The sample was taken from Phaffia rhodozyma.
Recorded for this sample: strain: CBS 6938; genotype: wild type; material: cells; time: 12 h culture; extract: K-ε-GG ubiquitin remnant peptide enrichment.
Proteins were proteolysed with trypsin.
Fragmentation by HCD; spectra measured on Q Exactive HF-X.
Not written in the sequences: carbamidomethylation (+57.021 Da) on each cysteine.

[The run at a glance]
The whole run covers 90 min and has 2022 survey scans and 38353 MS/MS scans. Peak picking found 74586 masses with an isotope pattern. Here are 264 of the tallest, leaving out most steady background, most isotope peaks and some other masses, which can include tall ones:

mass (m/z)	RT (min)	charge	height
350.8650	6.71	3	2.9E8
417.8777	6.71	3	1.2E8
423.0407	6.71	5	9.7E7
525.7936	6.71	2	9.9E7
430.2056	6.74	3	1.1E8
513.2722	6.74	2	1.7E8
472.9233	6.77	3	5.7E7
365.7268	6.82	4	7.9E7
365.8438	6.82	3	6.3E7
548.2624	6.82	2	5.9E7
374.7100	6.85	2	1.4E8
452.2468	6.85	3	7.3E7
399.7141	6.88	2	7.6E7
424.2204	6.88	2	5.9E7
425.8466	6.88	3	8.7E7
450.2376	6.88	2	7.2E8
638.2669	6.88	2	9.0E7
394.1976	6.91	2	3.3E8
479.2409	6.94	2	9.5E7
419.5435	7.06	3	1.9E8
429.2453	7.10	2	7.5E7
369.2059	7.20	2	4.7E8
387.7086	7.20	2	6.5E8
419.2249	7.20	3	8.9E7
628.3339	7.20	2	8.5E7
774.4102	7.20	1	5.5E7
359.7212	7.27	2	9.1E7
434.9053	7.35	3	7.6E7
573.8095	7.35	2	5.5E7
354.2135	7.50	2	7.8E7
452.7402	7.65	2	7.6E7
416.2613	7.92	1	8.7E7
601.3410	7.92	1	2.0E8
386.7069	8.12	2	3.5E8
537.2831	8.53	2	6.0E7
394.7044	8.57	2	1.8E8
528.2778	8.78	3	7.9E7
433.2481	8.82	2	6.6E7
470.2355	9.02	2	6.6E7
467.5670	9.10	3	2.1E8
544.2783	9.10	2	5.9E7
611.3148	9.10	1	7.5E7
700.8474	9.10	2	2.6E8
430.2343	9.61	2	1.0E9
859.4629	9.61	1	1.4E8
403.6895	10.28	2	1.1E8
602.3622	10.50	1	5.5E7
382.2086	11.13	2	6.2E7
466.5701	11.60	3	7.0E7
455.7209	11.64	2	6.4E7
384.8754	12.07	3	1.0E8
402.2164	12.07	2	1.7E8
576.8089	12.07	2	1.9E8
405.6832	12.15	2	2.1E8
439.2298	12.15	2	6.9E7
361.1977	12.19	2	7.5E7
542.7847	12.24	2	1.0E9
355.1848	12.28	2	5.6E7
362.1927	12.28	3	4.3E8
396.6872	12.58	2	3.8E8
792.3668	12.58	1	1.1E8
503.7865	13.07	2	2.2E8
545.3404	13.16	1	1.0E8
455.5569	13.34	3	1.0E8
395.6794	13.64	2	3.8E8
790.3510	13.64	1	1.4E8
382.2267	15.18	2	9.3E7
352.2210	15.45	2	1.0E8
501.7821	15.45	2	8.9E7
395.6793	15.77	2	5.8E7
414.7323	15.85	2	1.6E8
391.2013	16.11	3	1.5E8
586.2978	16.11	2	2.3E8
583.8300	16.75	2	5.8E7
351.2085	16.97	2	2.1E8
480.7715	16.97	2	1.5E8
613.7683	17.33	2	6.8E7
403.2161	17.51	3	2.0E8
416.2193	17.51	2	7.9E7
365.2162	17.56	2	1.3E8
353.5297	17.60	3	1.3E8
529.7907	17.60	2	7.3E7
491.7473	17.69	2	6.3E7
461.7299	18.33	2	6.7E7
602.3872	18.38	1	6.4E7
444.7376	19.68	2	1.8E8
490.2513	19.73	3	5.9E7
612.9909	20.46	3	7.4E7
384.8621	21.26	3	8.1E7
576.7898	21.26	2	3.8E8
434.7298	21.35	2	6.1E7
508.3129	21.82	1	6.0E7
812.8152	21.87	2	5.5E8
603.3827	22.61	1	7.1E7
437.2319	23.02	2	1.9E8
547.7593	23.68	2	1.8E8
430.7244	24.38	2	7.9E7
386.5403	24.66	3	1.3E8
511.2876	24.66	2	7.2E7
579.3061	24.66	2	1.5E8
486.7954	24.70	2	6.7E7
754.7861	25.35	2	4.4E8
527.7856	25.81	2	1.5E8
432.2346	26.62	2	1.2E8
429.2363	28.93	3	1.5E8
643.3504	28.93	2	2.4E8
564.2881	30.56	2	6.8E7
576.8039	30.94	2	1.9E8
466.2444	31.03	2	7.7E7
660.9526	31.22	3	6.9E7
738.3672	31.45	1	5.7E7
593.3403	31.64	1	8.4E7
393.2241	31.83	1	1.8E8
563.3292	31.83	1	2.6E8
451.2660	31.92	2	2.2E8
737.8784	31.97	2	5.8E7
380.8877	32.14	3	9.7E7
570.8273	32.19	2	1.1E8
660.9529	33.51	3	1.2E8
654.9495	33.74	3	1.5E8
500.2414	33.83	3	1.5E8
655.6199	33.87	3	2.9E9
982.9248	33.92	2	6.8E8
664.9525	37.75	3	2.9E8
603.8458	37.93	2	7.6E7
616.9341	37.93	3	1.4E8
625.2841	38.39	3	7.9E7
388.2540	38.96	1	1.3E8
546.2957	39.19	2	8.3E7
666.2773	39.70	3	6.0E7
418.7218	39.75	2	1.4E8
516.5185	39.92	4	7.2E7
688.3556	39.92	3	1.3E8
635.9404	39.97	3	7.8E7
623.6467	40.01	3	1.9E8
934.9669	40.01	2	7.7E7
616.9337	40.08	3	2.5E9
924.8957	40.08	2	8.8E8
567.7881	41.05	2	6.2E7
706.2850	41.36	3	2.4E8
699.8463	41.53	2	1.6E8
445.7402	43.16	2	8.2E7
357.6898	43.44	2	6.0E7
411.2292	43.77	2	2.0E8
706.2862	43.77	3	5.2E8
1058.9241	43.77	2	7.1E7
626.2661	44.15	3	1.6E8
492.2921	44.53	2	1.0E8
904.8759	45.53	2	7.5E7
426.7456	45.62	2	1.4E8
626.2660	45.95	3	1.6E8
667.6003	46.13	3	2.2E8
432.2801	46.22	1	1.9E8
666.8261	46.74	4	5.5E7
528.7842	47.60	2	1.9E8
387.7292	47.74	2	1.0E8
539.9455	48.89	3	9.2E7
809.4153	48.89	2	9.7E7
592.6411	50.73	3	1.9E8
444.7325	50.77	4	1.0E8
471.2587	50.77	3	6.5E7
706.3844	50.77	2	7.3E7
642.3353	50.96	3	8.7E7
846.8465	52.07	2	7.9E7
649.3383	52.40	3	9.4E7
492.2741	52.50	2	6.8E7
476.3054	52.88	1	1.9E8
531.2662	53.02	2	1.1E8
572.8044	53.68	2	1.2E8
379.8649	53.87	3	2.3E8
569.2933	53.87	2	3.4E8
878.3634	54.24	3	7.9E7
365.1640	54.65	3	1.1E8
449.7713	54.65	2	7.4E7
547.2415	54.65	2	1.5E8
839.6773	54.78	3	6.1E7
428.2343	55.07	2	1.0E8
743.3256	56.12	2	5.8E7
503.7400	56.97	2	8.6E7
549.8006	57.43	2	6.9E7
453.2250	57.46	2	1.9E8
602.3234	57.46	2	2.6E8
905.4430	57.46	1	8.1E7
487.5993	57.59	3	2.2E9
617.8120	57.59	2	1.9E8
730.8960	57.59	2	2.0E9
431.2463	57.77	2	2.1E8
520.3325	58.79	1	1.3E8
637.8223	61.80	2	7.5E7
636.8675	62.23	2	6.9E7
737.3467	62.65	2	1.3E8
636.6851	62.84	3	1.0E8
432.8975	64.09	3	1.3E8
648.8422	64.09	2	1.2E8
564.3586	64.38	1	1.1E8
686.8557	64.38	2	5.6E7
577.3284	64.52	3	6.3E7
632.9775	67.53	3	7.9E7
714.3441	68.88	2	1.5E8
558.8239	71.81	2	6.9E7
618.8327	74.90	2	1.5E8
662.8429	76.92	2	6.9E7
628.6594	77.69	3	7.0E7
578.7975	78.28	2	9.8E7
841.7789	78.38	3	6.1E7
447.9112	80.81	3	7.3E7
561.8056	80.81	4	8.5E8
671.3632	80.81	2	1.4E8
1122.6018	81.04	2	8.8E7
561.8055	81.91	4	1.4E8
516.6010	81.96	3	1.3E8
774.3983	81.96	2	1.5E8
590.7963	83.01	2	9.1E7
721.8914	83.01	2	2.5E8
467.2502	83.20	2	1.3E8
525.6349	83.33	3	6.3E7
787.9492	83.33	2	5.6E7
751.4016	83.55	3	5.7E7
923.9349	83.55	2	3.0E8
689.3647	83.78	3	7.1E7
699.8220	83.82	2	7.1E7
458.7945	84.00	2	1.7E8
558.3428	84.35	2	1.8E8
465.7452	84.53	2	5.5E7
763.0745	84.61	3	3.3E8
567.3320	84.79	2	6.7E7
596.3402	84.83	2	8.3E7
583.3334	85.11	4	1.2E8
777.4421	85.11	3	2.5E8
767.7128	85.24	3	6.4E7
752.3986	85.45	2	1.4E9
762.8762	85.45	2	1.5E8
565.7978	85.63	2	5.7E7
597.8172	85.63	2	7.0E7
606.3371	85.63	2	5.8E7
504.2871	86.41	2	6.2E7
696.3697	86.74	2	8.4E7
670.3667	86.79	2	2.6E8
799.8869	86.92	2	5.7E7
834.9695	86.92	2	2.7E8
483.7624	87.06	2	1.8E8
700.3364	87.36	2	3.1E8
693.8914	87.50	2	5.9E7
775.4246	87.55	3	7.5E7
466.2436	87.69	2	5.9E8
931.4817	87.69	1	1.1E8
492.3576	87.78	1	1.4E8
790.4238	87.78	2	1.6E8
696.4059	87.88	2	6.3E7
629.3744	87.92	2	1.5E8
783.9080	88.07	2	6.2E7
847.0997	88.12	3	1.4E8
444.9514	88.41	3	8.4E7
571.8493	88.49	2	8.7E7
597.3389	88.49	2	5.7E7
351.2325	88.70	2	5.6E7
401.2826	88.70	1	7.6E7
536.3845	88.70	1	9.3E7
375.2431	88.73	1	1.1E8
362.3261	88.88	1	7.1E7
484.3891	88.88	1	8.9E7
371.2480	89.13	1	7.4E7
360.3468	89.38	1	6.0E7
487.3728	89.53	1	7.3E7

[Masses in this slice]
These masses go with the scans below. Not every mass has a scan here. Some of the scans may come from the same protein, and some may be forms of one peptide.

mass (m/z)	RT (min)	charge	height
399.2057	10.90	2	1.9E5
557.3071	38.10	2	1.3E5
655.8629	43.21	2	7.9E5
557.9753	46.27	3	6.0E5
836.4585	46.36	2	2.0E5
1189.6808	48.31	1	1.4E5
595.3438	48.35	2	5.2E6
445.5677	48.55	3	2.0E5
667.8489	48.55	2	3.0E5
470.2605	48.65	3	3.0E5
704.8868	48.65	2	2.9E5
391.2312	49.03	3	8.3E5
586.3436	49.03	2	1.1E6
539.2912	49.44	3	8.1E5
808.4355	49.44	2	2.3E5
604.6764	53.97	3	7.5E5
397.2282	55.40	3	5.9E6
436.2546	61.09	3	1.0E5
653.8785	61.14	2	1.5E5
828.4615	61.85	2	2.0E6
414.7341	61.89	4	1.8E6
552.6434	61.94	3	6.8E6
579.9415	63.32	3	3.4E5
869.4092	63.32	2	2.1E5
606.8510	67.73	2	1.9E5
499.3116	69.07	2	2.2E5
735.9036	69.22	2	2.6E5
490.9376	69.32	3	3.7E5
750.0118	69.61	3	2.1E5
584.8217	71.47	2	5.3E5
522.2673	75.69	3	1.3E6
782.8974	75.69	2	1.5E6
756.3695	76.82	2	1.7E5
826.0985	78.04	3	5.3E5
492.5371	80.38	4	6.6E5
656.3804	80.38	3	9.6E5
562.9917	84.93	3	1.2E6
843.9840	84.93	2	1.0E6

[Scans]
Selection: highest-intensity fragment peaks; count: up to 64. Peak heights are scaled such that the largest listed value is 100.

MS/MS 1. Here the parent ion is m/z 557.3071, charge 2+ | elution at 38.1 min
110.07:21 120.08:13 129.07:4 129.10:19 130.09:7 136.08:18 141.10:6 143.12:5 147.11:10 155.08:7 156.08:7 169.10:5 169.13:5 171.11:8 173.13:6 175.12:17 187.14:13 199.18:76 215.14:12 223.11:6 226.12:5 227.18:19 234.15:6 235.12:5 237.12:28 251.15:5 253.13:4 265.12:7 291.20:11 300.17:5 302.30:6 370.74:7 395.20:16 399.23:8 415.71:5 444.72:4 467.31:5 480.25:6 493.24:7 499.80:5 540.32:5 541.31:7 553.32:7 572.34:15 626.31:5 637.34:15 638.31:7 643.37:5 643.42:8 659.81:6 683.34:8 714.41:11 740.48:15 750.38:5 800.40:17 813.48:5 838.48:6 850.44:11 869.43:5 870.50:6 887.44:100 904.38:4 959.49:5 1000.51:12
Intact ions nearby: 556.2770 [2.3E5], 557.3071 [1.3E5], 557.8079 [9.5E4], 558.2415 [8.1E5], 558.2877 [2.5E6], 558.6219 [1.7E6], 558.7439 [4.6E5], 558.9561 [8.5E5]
What it could be:
- LLSYK[GG]GYR (prob. 0.98)
From: Cytosolic sorting protein GGA2/TOM1 (A0A0F7SG43, Phaffia rhodozyma)
Peak labels:
* 887.44 = y(6)+
* 199.18 = a(2)+
* 227.18 = b(2)+
* 136.08 = Y immonium
* 175.12 = y(1)+
* 800.40 = y(5)+
* 395.20 = y(3)+
* 637.34 = y(4)+
* 1000.51 = y(7)+
* 493.24 = internal SYK[GG]
* 869.43 = y(6)-H2O+
* 300.17 = internal K[GG]G

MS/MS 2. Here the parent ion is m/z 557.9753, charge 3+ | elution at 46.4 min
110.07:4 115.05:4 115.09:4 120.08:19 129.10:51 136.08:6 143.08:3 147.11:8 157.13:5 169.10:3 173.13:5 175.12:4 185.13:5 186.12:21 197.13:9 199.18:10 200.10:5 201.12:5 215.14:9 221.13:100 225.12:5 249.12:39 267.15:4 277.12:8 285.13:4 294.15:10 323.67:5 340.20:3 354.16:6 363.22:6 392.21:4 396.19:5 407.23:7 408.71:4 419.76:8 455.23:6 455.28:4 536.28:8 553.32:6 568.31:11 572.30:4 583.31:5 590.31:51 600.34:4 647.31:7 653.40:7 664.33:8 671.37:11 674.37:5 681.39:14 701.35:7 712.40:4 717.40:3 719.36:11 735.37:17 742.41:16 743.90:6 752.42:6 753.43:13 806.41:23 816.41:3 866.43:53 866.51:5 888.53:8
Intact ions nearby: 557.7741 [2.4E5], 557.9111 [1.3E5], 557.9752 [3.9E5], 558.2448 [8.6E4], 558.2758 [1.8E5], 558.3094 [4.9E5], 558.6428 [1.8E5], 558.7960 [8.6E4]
What it could be:
- GKPK[GG]DLLAAQELM[Oxidation]K (prob. 0.99)
From: Cytosolic sorting protein GGA2/TOM1 (A0A0F7SG43, Phaffia rhodozyma)
Peak labels:
* 129.10 = y(1)-H2O+
* 806.41 = y(7)+
* 186.12 = b(2)+
* 735.37 = y(6)+
* 742.41 = y(7)-CH4SO+
* 681.39 = internal PK[GG]DLL
* 753.43 = b(6)+
* 671.37 = y(6)-CH4SO+
* 568.31 = internal PK[GG]DL
* 294.15 = y(2)+
* 277.12 = y(2)-NH3+
* 664.33 = y(5)+
* 147.11 = y(1)+
* 536.28 = y(4)+
* 647.31 = y(5)-NH3+
* 407.23 = y(3)+
* 752.42 = internal PK[GG]DLLA
* 455.23 = internal PK[GG]D
* 743.90 = y(12)++
* 866.51 = b(7)+
* 323.67 = y(5)-H2O++
* 600.34 = y(5)-CH4SO+
* 169.10 = b(2)-NH3+
Likely interfering peptide: TFFEPTSSAK (2+), giving b(2)+ 249.12, y(4)+ 392.21, b(3)+ 396.19, y(6)+ 590.31, y(7)+ 719.36, y(8)+ 866.43

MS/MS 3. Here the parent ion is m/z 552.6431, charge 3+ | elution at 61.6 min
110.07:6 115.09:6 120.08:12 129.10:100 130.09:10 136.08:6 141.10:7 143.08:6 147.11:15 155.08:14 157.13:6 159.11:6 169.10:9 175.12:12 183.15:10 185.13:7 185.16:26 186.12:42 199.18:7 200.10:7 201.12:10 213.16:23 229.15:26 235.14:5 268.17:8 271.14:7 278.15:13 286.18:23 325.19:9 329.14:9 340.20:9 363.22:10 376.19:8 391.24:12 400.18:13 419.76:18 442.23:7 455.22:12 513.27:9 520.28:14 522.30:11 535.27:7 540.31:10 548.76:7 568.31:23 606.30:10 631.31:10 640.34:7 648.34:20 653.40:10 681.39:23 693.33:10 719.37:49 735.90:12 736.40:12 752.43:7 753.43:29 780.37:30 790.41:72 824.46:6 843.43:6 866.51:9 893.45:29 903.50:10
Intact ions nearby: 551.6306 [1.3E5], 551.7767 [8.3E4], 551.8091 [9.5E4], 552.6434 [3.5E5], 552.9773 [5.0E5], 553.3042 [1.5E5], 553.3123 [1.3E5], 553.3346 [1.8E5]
Compared with scan 2, the neutral mass is about 16.00 Da lighter. The peaks in common include scan 2's b(2)+, b(6)+, b(7)+ and y(1)+. Shifted by that mass: scan 2's y(2)+ to 278.15, y(3)+ to 391.24, y(4)+ to 520.28, y(5)+ to 648.34, y(6)+ to 719.37.
What it could be:
- GKPK[GG]DLLAAQELMK (prob. 0.98)
From: Cytosolic sorting protein GGA2/TOM1 (A0A0F7SG43, Phaffia rhodozyma)
Peak labels:
* 129.10 = y(1)-H2O+
* 790.41 = y(7)+
* 719.37 = y(6)+
* 186.12 = b(2)+
* 753.43 = b(6)+
* 681.39 = internal PK[GG]DLL
* 568.31 = internal PK[GG]DL
* 648.34 = y(5)+
* 147.11 = y(1)+
* 520.28 = y(4)+
* 278.15 = y(2)+
* 400.18 = internal AAQE
* 391.24 = y(3)+
* 736.40 = b(6)-NH3+
* 455.22 = internal PK[GG]D
* 735.90 = y(12)++
* 903.50 = y(8)+
* 130.09 = y(1)-NH3+
* 631.31 = y(5)-NH3+
* 329.14 = internal AQE
* 866.51 = b(7)+
* 169.10 = b(2)-NH3+
* 271.14 = internal AAQ
* 640.34 = b(5)+
* 442.23 = internal AQEL
* 752.43 = internal PK[GG]DLLA
Likely interfering peptide: VLLSSMVGSGR (2+), giving y(1)+ 175.12, b(2)+ 213.16, y(4)+ 376.19, y(6)+ 606.30, y(7)+ 693.33, y(8)+ 780.37, y(9)+ 893.45

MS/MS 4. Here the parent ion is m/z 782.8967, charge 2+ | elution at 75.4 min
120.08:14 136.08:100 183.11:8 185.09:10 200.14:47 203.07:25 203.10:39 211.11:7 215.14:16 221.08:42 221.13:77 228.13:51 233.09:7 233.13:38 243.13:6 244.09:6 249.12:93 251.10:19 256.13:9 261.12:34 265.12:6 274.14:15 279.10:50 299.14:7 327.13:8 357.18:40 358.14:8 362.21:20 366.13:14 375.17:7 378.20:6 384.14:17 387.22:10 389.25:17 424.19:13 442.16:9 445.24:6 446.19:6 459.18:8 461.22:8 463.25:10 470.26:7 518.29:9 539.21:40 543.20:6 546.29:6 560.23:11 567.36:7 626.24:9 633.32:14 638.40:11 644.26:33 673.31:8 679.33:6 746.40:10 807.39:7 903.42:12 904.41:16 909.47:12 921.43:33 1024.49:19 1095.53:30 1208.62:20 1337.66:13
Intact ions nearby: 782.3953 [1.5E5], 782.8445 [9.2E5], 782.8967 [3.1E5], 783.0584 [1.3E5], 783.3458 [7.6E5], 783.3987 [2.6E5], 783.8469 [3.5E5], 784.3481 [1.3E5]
What it could be:
- NLELADYIDEK[GG]K (prob. 0.95)
- NLELADYIDEKK[GG] (prob. 0.05)
These differ only in where the modification sits.
From: Cytosolic sorting protein GGA2/TOM1 (A0A0F7SG43, Phaffia rhodozyma)
Peak labels under the best match:
* 136.08 = Y immonium
* 228.13 = b(2)+
* 200.14 = a(2)+
* 357.18 = b(3)+
* 1095.53 = y(8)+
* 1208.62 = y(9)+
* 1024.49 = y(7)+
* 389.25 = y(2)+
* 633.32 = y(4)+
* 1337.66 = y(10)+
* 909.47 = y(6)+
* 746.40 = y(5)+
* 518.29 = y(3)+
* 211.11 = b(2)-NH3+
* 470.26 = b(4)+

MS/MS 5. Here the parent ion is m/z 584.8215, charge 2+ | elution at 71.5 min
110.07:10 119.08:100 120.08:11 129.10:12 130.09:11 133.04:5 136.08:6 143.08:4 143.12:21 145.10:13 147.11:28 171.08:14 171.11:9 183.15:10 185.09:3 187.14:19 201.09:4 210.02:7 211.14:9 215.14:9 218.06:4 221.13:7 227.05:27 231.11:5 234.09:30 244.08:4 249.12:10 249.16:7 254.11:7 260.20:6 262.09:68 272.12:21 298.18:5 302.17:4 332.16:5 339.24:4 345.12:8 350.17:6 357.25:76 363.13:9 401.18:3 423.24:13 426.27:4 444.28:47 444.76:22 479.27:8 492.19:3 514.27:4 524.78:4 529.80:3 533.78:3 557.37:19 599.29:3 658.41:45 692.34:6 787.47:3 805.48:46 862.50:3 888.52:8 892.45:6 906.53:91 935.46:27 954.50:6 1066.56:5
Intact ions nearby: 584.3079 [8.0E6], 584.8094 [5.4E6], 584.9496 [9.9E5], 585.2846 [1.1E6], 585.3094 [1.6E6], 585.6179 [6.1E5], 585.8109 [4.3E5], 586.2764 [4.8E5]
What it could be:
- TLELIHEWK (prob. 0.90)
From: Cytosolic sorting protein GGA2/TOM1 (A0A0F7SG43, Phaffia rhodozyma)
Peak labels:
* 147.11 = y(1)+
* 187.14 = a(2)+
* 129.10 = y(1)-H2O+
* 130.09 = y(1)-NH3+
* 110.07 = H immonium
* 215.14 = b(2)+
* 954.50 = y(7)+
* 599.29 = y(4)+
Likely interfering peptide: TCTFTLSPIK (2+), giving y(2)+ 260.20, b(2)+ 262.09, y(3)+ 357.25, b(3)+ 363.13, y(4)+ 444.28, y(5)+ 557.37, y(6)+ 658.41, y(7)+ 805.48, y(8)+ 906.53, y(9)+ 1066.56

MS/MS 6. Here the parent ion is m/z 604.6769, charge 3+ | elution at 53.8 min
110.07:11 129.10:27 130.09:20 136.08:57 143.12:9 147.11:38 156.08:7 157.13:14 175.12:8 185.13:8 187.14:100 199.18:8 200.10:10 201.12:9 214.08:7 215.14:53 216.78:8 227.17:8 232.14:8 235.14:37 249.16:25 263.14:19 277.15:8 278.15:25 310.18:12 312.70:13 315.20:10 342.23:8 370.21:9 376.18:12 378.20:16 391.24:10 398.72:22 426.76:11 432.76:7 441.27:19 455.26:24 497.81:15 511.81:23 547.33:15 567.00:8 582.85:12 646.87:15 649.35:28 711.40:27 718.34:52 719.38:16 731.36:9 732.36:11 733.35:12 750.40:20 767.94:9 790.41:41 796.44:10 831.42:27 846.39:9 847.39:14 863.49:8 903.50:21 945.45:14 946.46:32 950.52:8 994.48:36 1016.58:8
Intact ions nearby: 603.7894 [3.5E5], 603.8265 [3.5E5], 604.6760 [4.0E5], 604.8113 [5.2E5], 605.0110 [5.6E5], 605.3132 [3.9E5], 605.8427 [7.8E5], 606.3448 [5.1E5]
Compared with scan 3, this peptide measures about 156.10 Da heavier. Shared peaks include scan 3's y(1)+, y(2)+, y(3)+, y(6)+, y(7)+ and y(8)+. Shifted by that mass: scan 3's b(2)+ to 342.23 (b(3)+ here), b(5)+ to 796.44 (b(6)+ here).
What it could be:
- RGKPK[GG]DLLAAQELMK (prob. 0.95)
From: Cytosolic sorting protein GGA2/TOM1 (A0A0F7SG43, Phaffia rhodozyma)
Peak labels:
* 790.41 = y(7)+
* 147.11 = y(1)+
* 129.10 = y(1)-H2O+
* 711.40 = b(12)++
* 278.15 = y(2)+
* 455.26 = b(7)++
* 511.81 = b(8)++
* 398.72 = b(6)++
* 903.50 = y(8)+
* 130.09 = y(1)-NH3+
* 719.38 = y(6)+
* 547.33 = b(9)++
* 646.87 = b(11)++
* 582.85 = b(10)++
* 391.24 = y(3)+
* 796.44 = b(6)+
* 767.94 = b(13)++
* 1016.58 = y(9)+
* 342.23 = b(3)+

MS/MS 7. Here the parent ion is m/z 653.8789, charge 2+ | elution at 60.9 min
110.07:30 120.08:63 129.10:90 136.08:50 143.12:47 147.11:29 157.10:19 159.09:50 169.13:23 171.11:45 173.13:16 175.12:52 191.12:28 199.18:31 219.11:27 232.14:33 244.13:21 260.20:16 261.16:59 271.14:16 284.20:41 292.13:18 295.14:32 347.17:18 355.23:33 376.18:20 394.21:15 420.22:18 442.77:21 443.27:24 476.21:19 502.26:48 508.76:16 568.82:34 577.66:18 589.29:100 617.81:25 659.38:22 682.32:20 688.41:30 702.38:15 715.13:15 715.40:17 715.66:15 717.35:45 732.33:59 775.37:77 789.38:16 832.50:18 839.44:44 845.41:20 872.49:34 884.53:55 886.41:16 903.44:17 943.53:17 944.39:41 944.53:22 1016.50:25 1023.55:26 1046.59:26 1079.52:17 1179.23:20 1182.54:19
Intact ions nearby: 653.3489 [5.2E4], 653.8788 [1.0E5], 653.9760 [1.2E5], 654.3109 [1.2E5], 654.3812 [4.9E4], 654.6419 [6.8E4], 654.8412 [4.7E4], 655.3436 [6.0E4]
What it could be:
- AVIALHNLVDNK (prob. 0.99)
From: 26S proteasome regulatory complex, subunit RPN8/PSMD7 (A0A0F7SF86, Phaffia rhodozyma)
Peak labels:
* 129.10 = y(1)-H2O+
* 261.16 = y(2)+
* 143.12 = a(2)+
* 171.11 = b(2)+
* 839.44 = y(7)+
* 284.20 = b(3)+
* 568.82 = y(10)++
* 355.23 = b(4)+
* 110.07 = H immonium
* 147.11 = y(1)+
* 1046.59 = b(10)+
* 1023.55 = y(9)+
* 244.13 = y(2)-NH3+
* 376.18 = y(3)+
* 420.22 = y(7)++
* 832.50 = b(8)+
* 702.38 = y(6)+

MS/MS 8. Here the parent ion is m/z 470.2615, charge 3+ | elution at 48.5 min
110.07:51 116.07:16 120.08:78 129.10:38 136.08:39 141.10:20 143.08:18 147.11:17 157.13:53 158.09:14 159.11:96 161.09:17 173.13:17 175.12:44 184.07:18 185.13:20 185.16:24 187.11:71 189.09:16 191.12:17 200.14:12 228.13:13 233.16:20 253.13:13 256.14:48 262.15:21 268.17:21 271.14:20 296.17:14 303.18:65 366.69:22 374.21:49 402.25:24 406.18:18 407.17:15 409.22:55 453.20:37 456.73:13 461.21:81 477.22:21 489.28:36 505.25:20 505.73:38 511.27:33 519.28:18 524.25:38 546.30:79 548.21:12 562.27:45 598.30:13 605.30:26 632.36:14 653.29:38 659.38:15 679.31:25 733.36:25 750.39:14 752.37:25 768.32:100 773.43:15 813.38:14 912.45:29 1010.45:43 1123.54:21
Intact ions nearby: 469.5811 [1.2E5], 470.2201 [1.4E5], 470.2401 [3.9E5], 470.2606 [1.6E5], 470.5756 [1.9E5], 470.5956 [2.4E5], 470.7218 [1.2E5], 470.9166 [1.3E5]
What it could be:
- QTGHVINLGSVAGR (prob. 0.99)
From: NADP-dependent dehydrogenase (ydfG, A0A1I9Q720, Phaffia rhodozyma)
Peak labels:
* 546.30 = y(6)+
* 303.18 = y(3)+
* 110.07 = H immonium
* 175.12 = y(1)+
* 489.28 = y(5)+
* 733.36 = b(7)-NH3+
* 402.25 = y(4)+
* 366.69 = b(7)-H2O++
* 505.25 = b(5)-H2O+
* 406.18 = b(4)-H2O+
* 659.38 = y(7)+
* 773.43 = y(8)+
* 407.17 = b(4)-NH3+
* 750.39 = b(7)+
* 158.09 = y(1)-NH3+
* 253.13 = b(5)-H2O++
* 228.13 = internal VAG

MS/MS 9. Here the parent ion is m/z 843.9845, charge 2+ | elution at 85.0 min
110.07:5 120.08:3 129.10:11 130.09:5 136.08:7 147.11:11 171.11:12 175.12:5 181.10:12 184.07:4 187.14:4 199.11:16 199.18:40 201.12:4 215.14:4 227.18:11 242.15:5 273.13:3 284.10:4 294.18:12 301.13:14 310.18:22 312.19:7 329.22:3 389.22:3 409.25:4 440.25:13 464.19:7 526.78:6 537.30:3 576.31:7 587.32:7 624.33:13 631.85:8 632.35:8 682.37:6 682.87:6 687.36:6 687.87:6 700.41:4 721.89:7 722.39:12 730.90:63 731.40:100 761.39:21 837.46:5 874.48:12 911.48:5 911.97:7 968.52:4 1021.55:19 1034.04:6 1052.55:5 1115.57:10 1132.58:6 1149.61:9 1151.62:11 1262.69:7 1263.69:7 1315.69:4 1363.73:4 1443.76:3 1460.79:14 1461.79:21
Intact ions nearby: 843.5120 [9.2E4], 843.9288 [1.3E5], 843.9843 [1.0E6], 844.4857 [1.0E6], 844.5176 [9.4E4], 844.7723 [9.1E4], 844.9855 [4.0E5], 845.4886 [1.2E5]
What it could be:
- LIPTLQFIHSQVYK (prob. 0.99)
From: Trafficking protein particle complex subunit (A0A0F7SM27, Phaffia rhodozyma)
Peak labels:
* 731.40 = y(12)++ isotope
* 730.90 = y(12)++
* 199.18 = a(2)+
* 310.18 = y(2)+
* 761.39 = y(6)+
* 1461.79 = y(12)+ isotope
* 1021.55 = y(8)+
* 199.11 = internal PT
* 1460.79 = y(12)+
* 624.33 = y(5)+
* 440.25 = internal PTLQ
* 294.18 = internal IPT-H2O
* 171.11 = internal PT-CO
* 181.10 = internal PT-H2O
* 874.48 = y(7)+
* 147.11 = y(1)+
* 129.10 = y(1)-H2O+
* 227.18 = b(2)+
* 1149.61 = y(9)+
* 632.35 = y(10)++ isotope
* 631.85 = y(10)++
* 1263.69 = y(10)+ isotope
* 136.08 = Y immonium
* 1262.69 = y(10)+
* 721.89 = y(12)-H2O++
* 312.19 = internal IPT
* 587.32 = internal PTLQF
* 682.87 = y(11)++ isotope
* 682.37 = y(11)++
* 1132.58 = y(9)-NH3+
* 242.15 = internal LQ
* 110.07 = H immonium
* 130.09 = y(1)-NH3+
* 409.25 = y(3)+
* 215.14 = internal TL
* 700.41 = internal PTLQFI
* 187.14 = internal TL-CO
* 1363.73 = y(11)+
* 537.30 = y(4)+
* 120.08 = F immonium
* 389.22 = internal LQF
* 1443.76 = y(12)-NH3+

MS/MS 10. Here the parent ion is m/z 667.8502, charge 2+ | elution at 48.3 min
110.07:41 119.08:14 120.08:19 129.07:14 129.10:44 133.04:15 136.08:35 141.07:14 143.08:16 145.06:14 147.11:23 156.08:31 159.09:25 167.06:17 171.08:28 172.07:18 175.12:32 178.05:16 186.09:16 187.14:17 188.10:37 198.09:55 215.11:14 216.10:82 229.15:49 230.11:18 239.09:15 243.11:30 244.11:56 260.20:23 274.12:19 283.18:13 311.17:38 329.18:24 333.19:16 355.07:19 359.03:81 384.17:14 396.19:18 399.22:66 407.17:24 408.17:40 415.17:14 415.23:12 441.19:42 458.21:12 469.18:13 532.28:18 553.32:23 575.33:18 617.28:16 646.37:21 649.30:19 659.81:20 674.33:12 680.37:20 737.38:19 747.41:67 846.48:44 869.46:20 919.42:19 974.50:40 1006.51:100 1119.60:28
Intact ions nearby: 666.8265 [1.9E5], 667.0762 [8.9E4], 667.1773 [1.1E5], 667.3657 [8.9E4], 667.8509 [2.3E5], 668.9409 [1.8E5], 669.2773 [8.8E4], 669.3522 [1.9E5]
What it could be:
- NTICVTAK[GG]WK (prob. 0.99)
From: Cytosolic sorting protein GGA2/TOM1 (A0A0F7SG43, Phaffia rhodozyma)
Peak labels:
* 1006.51 = y(7)+
* 216.10 = b(2)+
* 747.41 = y(5)+
* 198.09 = b(2)-H2O+
* 129.10 = y(1)-H2O+
* 846.48 = y(6)+
* 311.17 = b(3)-H2O+
* 188.10 = a(2)+
* 1119.60 = y(8)+
* 159.09 = W immonium
* 329.18 = b(3)+
* 147.11 = y(1)+
* 646.37 = y(4)+
* 575.33 = y(3)+
* 333.19 = y(2)+
* 133.04 = C(cam) immonium
* 415.23 = y(6)-NH3++

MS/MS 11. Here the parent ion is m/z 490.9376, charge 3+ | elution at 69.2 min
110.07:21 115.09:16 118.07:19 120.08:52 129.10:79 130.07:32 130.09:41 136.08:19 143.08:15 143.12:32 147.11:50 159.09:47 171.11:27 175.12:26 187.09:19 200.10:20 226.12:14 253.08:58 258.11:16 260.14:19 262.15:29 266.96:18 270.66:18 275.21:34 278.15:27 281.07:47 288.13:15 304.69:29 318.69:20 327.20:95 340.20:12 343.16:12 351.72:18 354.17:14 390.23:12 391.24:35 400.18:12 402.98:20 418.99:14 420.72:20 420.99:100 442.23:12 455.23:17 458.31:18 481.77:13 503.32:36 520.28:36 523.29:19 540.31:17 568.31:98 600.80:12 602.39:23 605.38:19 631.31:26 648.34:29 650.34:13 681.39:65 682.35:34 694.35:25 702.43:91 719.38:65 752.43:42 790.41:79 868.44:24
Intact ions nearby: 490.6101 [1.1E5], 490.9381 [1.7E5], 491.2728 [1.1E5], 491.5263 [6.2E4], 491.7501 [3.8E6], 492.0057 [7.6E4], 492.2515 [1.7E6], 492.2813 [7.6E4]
Relative to scan 3, the neutral mass is about 185.12 Da lighter. Recurring here: that scan's y(1)+, y(2)+, y(3)+, y(4)+, y(5)+, y(6)+ and y(7)+. Shifted by that mass: scan 3's b(5)+ to 455.23 (b(3)+ here), b(6)+ to 568.31 (b(4)+ here), b(7)+ to 681.39 (b(5)+ here).
What it could be:
- PK[GG]DLLAAQELMK (prob. 0.99)
From: Cytosolic sorting protein GGA2/TOM1 (A0A0F7SG43, Phaffia rhodozyma)
Peak labels:
* 568.31 = b(4)+
* 129.10 = y(1)-H2O+
* 790.41 = y(7)+
* 719.38 = y(6)+
* 681.39 = b(5)+
* 147.11 = y(1)+
* 752.43 = b(6)+
* 130.09 = y(1)-NH3+
* 520.28 = y(4)+
* 391.24 = y(3)+
* 648.34 = y(5)+
* 278.15 = y(2)+
* 631.31 = y(5)-NH3+
* 455.23 = b(3)+
* 540.31 = a(4)+
* 340.20 = b(2)+
* 442.23 = internal AQEL
* 400.18 = internal AAQE

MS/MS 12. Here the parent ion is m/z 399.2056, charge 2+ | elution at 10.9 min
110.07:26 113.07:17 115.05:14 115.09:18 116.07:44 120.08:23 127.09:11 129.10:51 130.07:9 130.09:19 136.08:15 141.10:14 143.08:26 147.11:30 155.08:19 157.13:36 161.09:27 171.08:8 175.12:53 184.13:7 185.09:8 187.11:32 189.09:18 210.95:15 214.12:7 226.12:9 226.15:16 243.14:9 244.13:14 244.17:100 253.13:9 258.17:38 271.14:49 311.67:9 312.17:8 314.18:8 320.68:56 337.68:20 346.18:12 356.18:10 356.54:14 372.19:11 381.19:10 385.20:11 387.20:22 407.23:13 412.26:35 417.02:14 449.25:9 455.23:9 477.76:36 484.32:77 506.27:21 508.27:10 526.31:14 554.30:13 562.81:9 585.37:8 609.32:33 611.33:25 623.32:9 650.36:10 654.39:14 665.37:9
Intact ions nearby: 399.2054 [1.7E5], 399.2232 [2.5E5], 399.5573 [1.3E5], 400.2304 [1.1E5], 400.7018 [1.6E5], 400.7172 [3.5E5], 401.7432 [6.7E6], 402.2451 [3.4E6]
What it could be:
- STTTYPK (prob. 0.99)
From: AT hook-like (A0A0F7SLB7, Phaffia rhodozyma)
Peak labels:
* 244.17 = y(2)+
* 129.10 = y(1)-H2O+
* 609.32 = y(5)+
* 147.11 = y(1)+
* 161.09 = a(2)+
* 130.09 = y(1)-NH3+
* 189.09 = b(2)+
* 226.15 = y(2)-H2O+
* 136.08 = Y immonium
* 407.23 = y(3)+
* 508.27 = y(4)+
* 171.08 = b(2)-H2O+

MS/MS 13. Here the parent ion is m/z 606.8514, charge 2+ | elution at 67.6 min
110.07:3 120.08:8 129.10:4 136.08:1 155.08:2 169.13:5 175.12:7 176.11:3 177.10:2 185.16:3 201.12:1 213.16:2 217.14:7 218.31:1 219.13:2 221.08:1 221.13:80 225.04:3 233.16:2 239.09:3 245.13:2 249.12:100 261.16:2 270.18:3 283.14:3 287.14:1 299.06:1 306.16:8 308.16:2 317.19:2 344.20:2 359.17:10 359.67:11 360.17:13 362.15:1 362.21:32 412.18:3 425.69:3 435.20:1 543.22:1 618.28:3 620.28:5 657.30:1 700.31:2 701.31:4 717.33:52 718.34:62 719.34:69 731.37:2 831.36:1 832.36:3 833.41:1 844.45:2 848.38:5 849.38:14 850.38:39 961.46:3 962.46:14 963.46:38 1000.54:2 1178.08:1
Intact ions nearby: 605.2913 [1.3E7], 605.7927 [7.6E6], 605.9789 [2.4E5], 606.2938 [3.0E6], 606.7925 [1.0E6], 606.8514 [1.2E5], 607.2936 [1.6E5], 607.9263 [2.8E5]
What it could be:
- VLGVLLGQNDGK (prob. 0.90)
From: 26S proteasome regulatory complex, subunit RPN8/PSMD7 (A0A0F7SF86, Phaffia rhodozyma)
Peak labels:
* 129.10 = y(1)-H2O+
* 185.16 = a(2)+
* 270.18 = b(3)+
* 618.28 = y(6)+
* 1000.54 = y(10)+
* 844.45 = y(8)+
* 731.37 = y(7)+
* 213.16 = b(2)+
Likely interfering peptide: TFIMPGQEMR (2+), giving y(1)+ 175.12, b(2)+ 249.12, y(2)+ 306.16, b(3)+ 362.21, y(3)+ 435.20, y(5)+ 620.28, y(6)+ 717.33, y(7)+ 848.38, y(8)+ 961.46

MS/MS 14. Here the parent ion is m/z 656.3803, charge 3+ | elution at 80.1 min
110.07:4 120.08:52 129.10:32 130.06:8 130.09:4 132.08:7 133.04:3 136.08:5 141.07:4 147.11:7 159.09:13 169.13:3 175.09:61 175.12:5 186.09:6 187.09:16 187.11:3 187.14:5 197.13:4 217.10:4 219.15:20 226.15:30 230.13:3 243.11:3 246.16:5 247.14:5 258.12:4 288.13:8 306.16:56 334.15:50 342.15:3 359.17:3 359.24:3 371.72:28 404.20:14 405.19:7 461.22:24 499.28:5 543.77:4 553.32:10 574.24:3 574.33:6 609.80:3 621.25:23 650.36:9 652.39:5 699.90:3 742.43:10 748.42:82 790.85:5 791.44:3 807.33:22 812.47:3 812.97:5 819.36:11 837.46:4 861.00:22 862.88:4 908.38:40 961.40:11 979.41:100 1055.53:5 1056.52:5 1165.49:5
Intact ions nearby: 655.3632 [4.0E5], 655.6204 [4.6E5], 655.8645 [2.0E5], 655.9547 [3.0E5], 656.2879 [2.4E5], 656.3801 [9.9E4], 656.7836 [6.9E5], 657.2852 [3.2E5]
What it could be:
- FVPKPVMVIVDVRPTGGR (prob. 0.90)
From: 26S proteasome regulatory complex, subunit RPN8/PSMD7 (A0A0F7SF86, Phaffia rhodozyma)
Peak labels:
* 748.42 = y(14)++
* 120.08 = F immonium
* 371.72 = y(7)++
* 861.00 = y(16)++
* 219.15 = a(2)+
* 742.43 = y(7)+
* 650.36 = y(12)++
* 574.33 = y(16)+++
* 175.12 = y(1)+
* 247.14 = b(2)+
* 812.97 = y(15)++ isotope
* 699.90 = y(13)++
* 812.47 = y(15)++
Likely interfering peptide: GGAGSGGGSCYGCGQVGHLAR (3+), giving b(3)+ 186.09, b(4)+ 243.11, y(2)+ 246.16, y(3)+ 359.24, y(5)+ 553.32, y(6)+ 652.39, y(8)+ 837.46

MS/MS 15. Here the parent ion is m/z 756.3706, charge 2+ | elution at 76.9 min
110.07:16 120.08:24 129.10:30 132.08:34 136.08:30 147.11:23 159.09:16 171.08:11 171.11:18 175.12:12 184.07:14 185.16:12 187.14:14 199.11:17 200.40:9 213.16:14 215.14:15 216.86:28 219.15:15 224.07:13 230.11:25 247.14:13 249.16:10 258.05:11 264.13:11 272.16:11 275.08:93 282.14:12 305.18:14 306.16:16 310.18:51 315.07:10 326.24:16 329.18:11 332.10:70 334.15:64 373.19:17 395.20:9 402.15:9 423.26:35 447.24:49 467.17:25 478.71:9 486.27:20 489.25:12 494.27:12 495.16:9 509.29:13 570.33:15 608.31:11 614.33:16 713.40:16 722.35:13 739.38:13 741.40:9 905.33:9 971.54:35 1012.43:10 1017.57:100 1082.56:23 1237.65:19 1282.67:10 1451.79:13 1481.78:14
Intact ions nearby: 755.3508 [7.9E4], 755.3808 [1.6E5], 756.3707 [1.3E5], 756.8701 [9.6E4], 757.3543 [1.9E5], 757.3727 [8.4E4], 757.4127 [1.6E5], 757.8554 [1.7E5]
What it could be:
- NCGYPFQLQVGTK (prob. 0.90)
From: Cytosolic sorting protein GGA2/TOM1 (A0A0F7SG43, Phaffia rhodozyma)
Peak labels:
* 1017.57 = y(9)+
* 275.08 = b(2)+
* 332.10 = b(3)+
* 136.08 = Y immonium
* 129.10 = y(1)-H2O+
* 467.17 = a(4)+
* 120.08 = F immonium
* 147.11 = y(1)+
* 486.27 = internal PFQL
* 1237.65 = y(11)+
* 373.19 = internal PFQ
* 713.40 = internal PFQLQV
* 614.33 = internal PFQLQ
* 305.18 = y(3)+
* 509.29 = y(9)++
* 258.05 = b(2)-NH3+
* 315.07 = b(3)-NH3+
* 495.16 = b(4)+

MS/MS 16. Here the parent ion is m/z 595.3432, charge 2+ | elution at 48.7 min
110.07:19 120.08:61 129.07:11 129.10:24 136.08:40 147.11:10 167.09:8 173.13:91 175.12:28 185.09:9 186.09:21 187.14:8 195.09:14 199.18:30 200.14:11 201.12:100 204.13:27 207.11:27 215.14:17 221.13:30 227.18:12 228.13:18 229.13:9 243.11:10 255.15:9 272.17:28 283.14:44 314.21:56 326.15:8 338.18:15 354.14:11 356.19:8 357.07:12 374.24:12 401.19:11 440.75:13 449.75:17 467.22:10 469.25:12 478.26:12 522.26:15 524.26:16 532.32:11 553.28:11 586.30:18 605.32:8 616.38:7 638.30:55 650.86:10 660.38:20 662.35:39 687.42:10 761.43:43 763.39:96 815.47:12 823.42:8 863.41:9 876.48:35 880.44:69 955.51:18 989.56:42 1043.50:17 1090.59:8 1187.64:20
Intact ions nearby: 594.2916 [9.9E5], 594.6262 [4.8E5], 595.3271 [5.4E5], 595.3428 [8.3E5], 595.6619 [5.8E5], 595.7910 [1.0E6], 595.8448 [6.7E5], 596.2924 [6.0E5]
What it could be:
- TVLITGSSGGIGK (prob. 0.99)
From: NADP-dependent dehydrogenase (ydfG, A0A1I9Q720, Phaffia rhodozyma)
Peak labels:
* 201.12 = b(2)+
* 763.39 = y(9)+
* 173.13 = a(2)+
* 314.21 = b(3)+
* 989.56 = y(11)+
* 662.35 = y(8)+
* 876.48 = y(10)+
* 204.13 = y(2)+
* 129.10 = y(1)-H2O+
* 228.13 = internal GGI
* 374.24 = y(4)+
* 147.11 = y(1)+
* 605.32 = y(7)+

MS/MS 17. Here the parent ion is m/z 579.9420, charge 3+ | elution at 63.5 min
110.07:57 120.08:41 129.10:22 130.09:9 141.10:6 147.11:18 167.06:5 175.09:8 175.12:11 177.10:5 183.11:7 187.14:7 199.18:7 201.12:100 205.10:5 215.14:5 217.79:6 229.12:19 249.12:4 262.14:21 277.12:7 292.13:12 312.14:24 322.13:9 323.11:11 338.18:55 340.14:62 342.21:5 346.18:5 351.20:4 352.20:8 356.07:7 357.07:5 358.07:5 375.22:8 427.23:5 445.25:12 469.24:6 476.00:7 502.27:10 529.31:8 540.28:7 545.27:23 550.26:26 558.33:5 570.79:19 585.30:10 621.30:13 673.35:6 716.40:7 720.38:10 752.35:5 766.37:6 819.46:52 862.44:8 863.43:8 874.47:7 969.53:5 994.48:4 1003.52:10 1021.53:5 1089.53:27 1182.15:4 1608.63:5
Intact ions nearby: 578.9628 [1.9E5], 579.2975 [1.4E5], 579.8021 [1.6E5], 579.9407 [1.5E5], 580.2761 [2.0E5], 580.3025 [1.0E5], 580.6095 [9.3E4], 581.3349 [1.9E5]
What it could be:
- DLSGFEPEK[GG]APDYR (prob. 0.99)
From: Cytosolic sorting protein GGA2/TOM1 (A0A0F7SG43, Phaffia rhodozyma)
Peak labels:
* 201.12 = a(2)+
* 338.18 = y(2)+
* 120.08 = F immonium
* 1089.53 = y(8)+
* 550.26 = y(4)+
* 545.27 = y(8)++
* 229.12 = b(2)+
* 621.30 = y(5)+
* 292.13 = internal SGF
* 175.12 = y(1)+
* 863.43 = y(6)+
* 540.28 = internal PEK[GG]A
* 469.24 = internal PEK[GG]
* 752.35 = internal PEK[GG]APD

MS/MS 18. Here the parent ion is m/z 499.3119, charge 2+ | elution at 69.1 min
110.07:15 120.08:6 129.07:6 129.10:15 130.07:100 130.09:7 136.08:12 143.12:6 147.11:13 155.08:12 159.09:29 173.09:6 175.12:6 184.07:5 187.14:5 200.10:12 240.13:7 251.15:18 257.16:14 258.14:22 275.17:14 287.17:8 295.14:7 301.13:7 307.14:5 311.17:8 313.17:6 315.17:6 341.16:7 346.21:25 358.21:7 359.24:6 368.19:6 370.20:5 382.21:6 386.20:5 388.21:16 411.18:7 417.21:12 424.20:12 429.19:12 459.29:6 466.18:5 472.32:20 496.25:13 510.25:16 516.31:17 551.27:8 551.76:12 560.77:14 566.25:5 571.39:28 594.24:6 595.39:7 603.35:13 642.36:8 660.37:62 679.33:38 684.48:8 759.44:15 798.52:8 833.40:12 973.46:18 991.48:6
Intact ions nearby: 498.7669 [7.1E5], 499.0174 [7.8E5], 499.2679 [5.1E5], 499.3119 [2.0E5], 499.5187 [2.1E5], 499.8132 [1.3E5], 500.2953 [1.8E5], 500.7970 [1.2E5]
What it could be:
- AGANLVLLAR (prob. 0.90)
From: NADP-dependent dehydrogenase (ydfG, A0A1I9Q720, Phaffia rhodozyma)
Peak labels:
* 571.39 = y(5)+
* 472.32 = y(4)+
* 200.10 = b(3)+
* 684.48 = y(6)+
* 798.52 = y(7)+
* 175.12 = y(1)+
* 129.07 = b(2)+
* 359.24 = y(3)+

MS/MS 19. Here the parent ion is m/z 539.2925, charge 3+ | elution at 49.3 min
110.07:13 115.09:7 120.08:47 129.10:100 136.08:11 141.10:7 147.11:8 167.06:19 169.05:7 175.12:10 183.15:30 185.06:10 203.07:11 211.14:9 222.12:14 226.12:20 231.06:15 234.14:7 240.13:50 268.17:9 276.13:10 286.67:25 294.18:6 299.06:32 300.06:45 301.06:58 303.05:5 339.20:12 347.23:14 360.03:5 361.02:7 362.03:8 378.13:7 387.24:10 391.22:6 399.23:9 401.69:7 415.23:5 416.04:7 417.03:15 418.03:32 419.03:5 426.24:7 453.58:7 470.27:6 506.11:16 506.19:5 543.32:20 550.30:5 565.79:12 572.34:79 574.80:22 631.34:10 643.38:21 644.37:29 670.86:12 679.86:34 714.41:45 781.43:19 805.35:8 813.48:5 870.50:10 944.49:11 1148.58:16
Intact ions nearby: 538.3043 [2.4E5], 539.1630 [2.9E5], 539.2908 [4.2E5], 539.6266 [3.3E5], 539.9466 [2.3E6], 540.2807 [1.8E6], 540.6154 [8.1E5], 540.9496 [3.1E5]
What it could be:
- EKPIGFYHTGPTLR (prob. 0.99)
From: 26S proteasome regulatory complex, subunit RPN8/PSMD7 (A0A0F7SF86, Phaffia rhodozyma)
Peak labels:
* 240.13 = b(2)-H2O+
* 120.08 = F immonium
* 679.86 = y(12)++
* 644.37 = y(6)+
* 574.80 = y(10)++
* 543.32 = y(5)+
* 781.43 = y(7)+
* 1148.58 = y(10)+
* 110.07 = H immonium
* 565.79 = b(10)++
* 670.86 = y(12)-H2O++
* 944.49 = y(8)+
* 136.08 = Y immonium
* 175.12 = y(1)+
* 631.34 = y(11)++
* 268.17 = internal PIG
* 453.58 = y(12)+++
* 391.22 = y(7)++
* 415.23 = internal PIGF

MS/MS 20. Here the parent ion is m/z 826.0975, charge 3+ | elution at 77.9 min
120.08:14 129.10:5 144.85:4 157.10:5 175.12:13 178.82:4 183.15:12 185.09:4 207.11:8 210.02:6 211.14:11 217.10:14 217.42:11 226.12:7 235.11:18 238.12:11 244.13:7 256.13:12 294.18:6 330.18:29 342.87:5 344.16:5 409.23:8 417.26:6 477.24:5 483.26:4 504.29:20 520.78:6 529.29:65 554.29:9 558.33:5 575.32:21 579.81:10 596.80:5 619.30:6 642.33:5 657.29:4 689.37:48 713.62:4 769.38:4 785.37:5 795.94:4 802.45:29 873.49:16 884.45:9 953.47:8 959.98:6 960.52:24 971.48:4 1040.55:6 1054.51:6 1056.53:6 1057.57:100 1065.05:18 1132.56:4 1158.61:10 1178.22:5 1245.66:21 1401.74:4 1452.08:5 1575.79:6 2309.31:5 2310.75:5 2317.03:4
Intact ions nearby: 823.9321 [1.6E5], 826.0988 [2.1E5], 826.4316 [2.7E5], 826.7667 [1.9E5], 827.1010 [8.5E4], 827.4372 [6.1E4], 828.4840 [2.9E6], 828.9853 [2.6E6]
What it could be:
- FSLPITNQSSGVSTPSALNASK[GG]R (prob. 0.99)
From: Trafficking protein particle complex subunit (A0A0F7SM27, Phaffia rhodozyma)
Peak labels:
* 1057.57 = y(9)+
* 529.29 = y(9)++
* 689.37 = y(5)+
* 802.45 = y(6)+
* 330.18 = b(3)-H2O+
* 960.52 = y(8)+
* 1245.66 = y(11)+
* 575.32 = y(4)+
* 504.29 = y(3)+
* 1065.05 = y(20)++
* 235.11 = b(2)+
* 873.49 = y(7)+
* 217.10 = b(2)-H2O+
* 120.08 = F immonium
* 175.12 = y(1)+
* 183.15 = internal LP-CO
* 256.13 = internal PSA
* 211.14 = internal LP
* 238.12 = internal PSA-H2O
* 1158.61 = y(10)+
* 579.81 = y(10)++
* 884.45 = b(8)-NH3+
* 554.29 = internal PITNQ
* 207.11 = a(2)+
* 244.13 = internal SGV
* 226.12 = internal SGV-H2O
* 520.78 = y(9)-NH3++
* 1040.55 = y(9)-NH3+
* 417.26 = y(2)+
* 959.98 = y(18)++
* 1056.53 = y(20)-NH3++
* 129.10 = internal GV-CO
* 157.10 = internal GV
* 558.33 = b(5)+
* 344.16 = internal TNQ
* 1132.56 = b(11)+
* 971.48 = b(9)-NH3+
* 483.26 = internal PSALN
* 1401.74 = y(13)+
* 185.09 = internal PS

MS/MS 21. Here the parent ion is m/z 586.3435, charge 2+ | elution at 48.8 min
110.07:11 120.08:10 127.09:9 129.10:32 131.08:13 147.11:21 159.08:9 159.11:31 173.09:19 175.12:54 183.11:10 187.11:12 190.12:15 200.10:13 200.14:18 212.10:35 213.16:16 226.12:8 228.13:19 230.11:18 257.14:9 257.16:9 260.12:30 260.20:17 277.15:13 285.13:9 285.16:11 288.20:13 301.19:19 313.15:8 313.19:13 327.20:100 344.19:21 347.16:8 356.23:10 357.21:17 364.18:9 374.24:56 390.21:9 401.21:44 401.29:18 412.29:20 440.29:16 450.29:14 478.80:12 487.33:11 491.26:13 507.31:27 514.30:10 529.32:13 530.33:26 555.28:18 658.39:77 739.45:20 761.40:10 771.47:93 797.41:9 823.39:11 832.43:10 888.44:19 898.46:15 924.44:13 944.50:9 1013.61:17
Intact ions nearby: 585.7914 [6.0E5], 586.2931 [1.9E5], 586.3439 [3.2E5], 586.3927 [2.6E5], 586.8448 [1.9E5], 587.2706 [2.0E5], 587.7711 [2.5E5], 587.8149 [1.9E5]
What it could be:
- SAK[GG]LQELIR (prob. 0.99)
From: Cytosolic sorting protein GGA2/TOM1 (A0A0F7SG43, Phaffia rhodozyma)
Peak labels:
* 771.47 = y(6)+
* 658.39 = y(5)+
* 175.12 = y(1)+
* 401.21 = b(3)+
* 507.31 = y(7)++
* 530.33 = y(4)+
* 401.29 = y(3)+
* 1013.61 = y(7)+
* 131.08 = a(2)+
* 288.20 = y(2)+
* 514.30 = b(4)+
* 159.08 = b(2)+

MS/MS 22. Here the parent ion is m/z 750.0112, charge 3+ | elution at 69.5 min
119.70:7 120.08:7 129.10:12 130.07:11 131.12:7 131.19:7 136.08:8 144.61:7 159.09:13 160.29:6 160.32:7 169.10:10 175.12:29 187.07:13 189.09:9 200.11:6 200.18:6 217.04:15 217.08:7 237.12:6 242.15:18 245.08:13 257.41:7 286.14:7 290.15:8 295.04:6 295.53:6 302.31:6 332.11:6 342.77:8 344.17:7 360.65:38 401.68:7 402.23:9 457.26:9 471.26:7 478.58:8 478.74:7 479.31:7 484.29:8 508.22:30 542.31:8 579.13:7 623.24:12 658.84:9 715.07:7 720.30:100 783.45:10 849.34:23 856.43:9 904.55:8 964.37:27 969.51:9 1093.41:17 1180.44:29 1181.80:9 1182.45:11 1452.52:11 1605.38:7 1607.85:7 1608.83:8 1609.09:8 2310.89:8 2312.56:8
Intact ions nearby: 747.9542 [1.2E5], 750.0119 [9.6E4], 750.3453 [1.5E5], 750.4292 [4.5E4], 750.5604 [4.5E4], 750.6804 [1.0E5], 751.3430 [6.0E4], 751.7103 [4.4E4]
What it could be:
- IQK[GG]WIGEVSEDEPDSMDR (prob. 0.99)
From: Cytosolic sorting protein GGA2/TOM1 (A0A0F7SG43, Phaffia rhodozyma)
Peak labels:
* 720.30 = y(6)+
* 360.65 = y(6)++
* 508.22 = y(4)+
* 175.12 = y(1)+
* 1180.44 = y(10)+
* 964.37 = y(8)+
* 849.34 = y(7)+
* 242.15 = b(2)+
* 1093.41 = y(9)+
* 245.08 = internal ED
* 187.07 = internal GE
* 159.09 = W immonium
* 623.24 = y(5)+
* 783.45 = b(5)+
* 189.09 = internal SE-CO
* 969.51 = b(7)+
* 542.31 = internal K[GG]WI
* 484.29 = b(3)+
* 290.15 = y(2)+
* 217.08 = internal SE
* 286.14 = internal GEV
* 332.11 = internal SED

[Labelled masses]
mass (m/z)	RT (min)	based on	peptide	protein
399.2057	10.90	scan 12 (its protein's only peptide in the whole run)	STTTYPK	AT hook-like (A0A0F7SLB7) (rests on one peptide)
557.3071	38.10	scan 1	LLSYK[GG]GYR	Cytosolic sorting protein GGA2/TOM1 (A0A0F7SG43)
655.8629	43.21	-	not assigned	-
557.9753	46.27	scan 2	GKPK[GG]DLLAAQELM[Oxidation]K	Cytosolic sorting protein GGA2/TOM1 (A0A0F7SG43)
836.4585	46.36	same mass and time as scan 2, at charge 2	GKPK[GG]DLLAAQELM[Oxidation]K	Cytosolic sorting protein GGA2/TOM1 (A0A0F7SG43)
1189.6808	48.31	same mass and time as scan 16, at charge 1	TVLITGSSGGIGK	ydfG
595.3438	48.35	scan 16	TVLITGSSGGIGK	ydfG
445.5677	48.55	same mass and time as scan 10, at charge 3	NTICVTAK[GG]WK	Cytosolic sorting protein GGA2/TOM1 (A0A0F7SG43)
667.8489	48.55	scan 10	NTICVTAK[GG]WK	Cytosolic sorting protein GGA2/TOM1 (A0A0F7SG43)
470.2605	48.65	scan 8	QTGHVINLGSVAGR	ydfG
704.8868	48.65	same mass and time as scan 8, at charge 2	QTGHVINLGSVAGR	ydfG
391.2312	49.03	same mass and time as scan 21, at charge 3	SAK[GG]LQELIR	Cytosolic sorting protein GGA2/TOM1 (A0A0F7SG43)
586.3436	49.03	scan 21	SAK[GG]LQELIR	Cytosolic sorting protein GGA2/TOM1 (A0A0F7SG43)
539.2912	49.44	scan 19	EKPIGFYHTGPTLR	26S proteasome regulatory complex, subunit RPN8/PSMD7 (A0A0F7SF86)
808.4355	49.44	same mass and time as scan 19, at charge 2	EKPIGFYHTGPTLR	26S proteasome regulatory complex, subunit RPN8/PSMD7 (A0A0F7SF86)
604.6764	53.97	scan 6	RGKPK[GG]DLLAAQELMK	Cytosolic sorting protein GGA2/TOM1 (A0A0F7SG43)
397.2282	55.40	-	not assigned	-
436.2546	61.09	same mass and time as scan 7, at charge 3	AVIALHNLVDNK	26S proteasome regulatory complex, subunit RPN8/PSMD7 (A0A0F7SF86)
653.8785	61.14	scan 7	AVIALHNLVDNK	26S proteasome regulatory complex, subunit RPN8/PSMD7 (A0A0F7SF86)
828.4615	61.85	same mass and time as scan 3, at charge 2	GKPK[GG]DLLAAQELMK	Cytosolic sorting protein GGA2/TOM1 (A0A0F7SG43)
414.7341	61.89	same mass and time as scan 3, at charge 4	GKPK[GG]DLLAAQELMK	Cytosolic sorting protein GGA2/TOM1 (A0A0F7SG43)
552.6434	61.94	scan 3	GKPK[GG]DLLAAQELMK	Cytosolic sorting protein GGA2/TOM1 (A0A0F7SG43)
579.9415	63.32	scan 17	DLSGFEPEK[GG]APDYR	Cytosolic sorting protein GGA2/TOM1 (A0A0F7SG43)
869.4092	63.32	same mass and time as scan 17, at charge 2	DLSGFEPEK[GG]APDYR	Cytosolic sorting protein GGA2/TOM1 (A0A0F7SG43)
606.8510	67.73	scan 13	VLGVLLGQNDGK	26S proteasome regulatory complex, subunit RPN8/PSMD7 (A0A0F7SF86)
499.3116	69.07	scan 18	AGANLVLLAR	ydfG
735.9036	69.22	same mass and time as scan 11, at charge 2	PK[GG]DLLAAQELMK	Cytosolic sorting protein GGA2/TOM1 (A0A0F7SG43)
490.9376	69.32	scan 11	PK[GG]DLLAAQELMK	Cytosolic sorting protein GGA2/TOM1 (A0A0F7SG43)
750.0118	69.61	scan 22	IQK[GG]WIGEVSEDEPDSMDR	Cytosolic sorting protein GGA2/TOM1 (A0A0F7SG43)
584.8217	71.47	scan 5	TLELIHEWK	Cytosolic sorting protein GGA2/TOM1 (A0A0F7SG43)
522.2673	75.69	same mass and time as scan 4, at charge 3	NLELADYIDEK[GG]K (site uncertain)	Cytosolic sorting protein GGA2/TOM1 (A0A0F7SG43)
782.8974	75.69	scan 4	NLELADYIDEK[GG]K (site uncertain)	Cytosolic sorting protein GGA2/TOM1 (A0A0F7SG43)
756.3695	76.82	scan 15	NCGYPFQLQVGTK	Cytosolic sorting protein GGA2/TOM1 (A0A0F7SG43)
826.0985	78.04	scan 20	FSLPITNQSSGVSTPSALNASK[GG]R	Trafficking protein particle complex subunit (A0A0F7SM27)
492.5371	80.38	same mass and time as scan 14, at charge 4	FVPKPVMVIVDVRPTGGR	26S proteasome regulatory complex, subunit RPN8/PSMD7 (A0A0F7SF86)
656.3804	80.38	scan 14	FVPKPVMVIVDVRPTGGR	26S proteasome regulatory complex, subunit RPN8/PSMD7 (A0A0F7SF86)
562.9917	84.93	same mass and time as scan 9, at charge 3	LIPTLQFIHSQVYK	Trafficking protein particle complex subunit (A0A0F7SM27)
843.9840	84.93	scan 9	LIPTLQFIHSQVYK	Trafficking protein particle complex subunit (A0A0F7SM27)

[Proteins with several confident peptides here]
- Scans 1, 2, 3, 4, 5, 6, 10, 11, 15, 17, 21 and 22: 11 peptides of Cytosolic sorting protein GGA2/TOM1 (A0A0F7SG43, Phaffia rhodozyma). These scans cover residues 36-47, 83-95, 120-138, 150-157, 191-228 and 279-296 of its 514 residues.
- Scans 7, 13, 14 and 19: 4 peptides of 26S proteasome regulatory complex, subunit RPN8/PSMD7 (A0A0F7SF86, Phaffia rhodozyma). These scans cover residues 41-52, 95-108, 121-138 and 298-309 of its 346 residues.
- Scans 8, 16 and 18: 3 peptides of NADP-dependent dehydrogenase (ydfG, A0A1I9Q720, Phaffia rhodozyma). These scans cover residues 194-206, 215-224 and 330-343 of its 451 residues.
- Scans 9 and 20: 2 peptides of Trafficking protein particle complex subunit (A0A0F7SM27, Phaffia rhodozyma). These scans cover residues 30-52 and 138-151 of its 251 residues.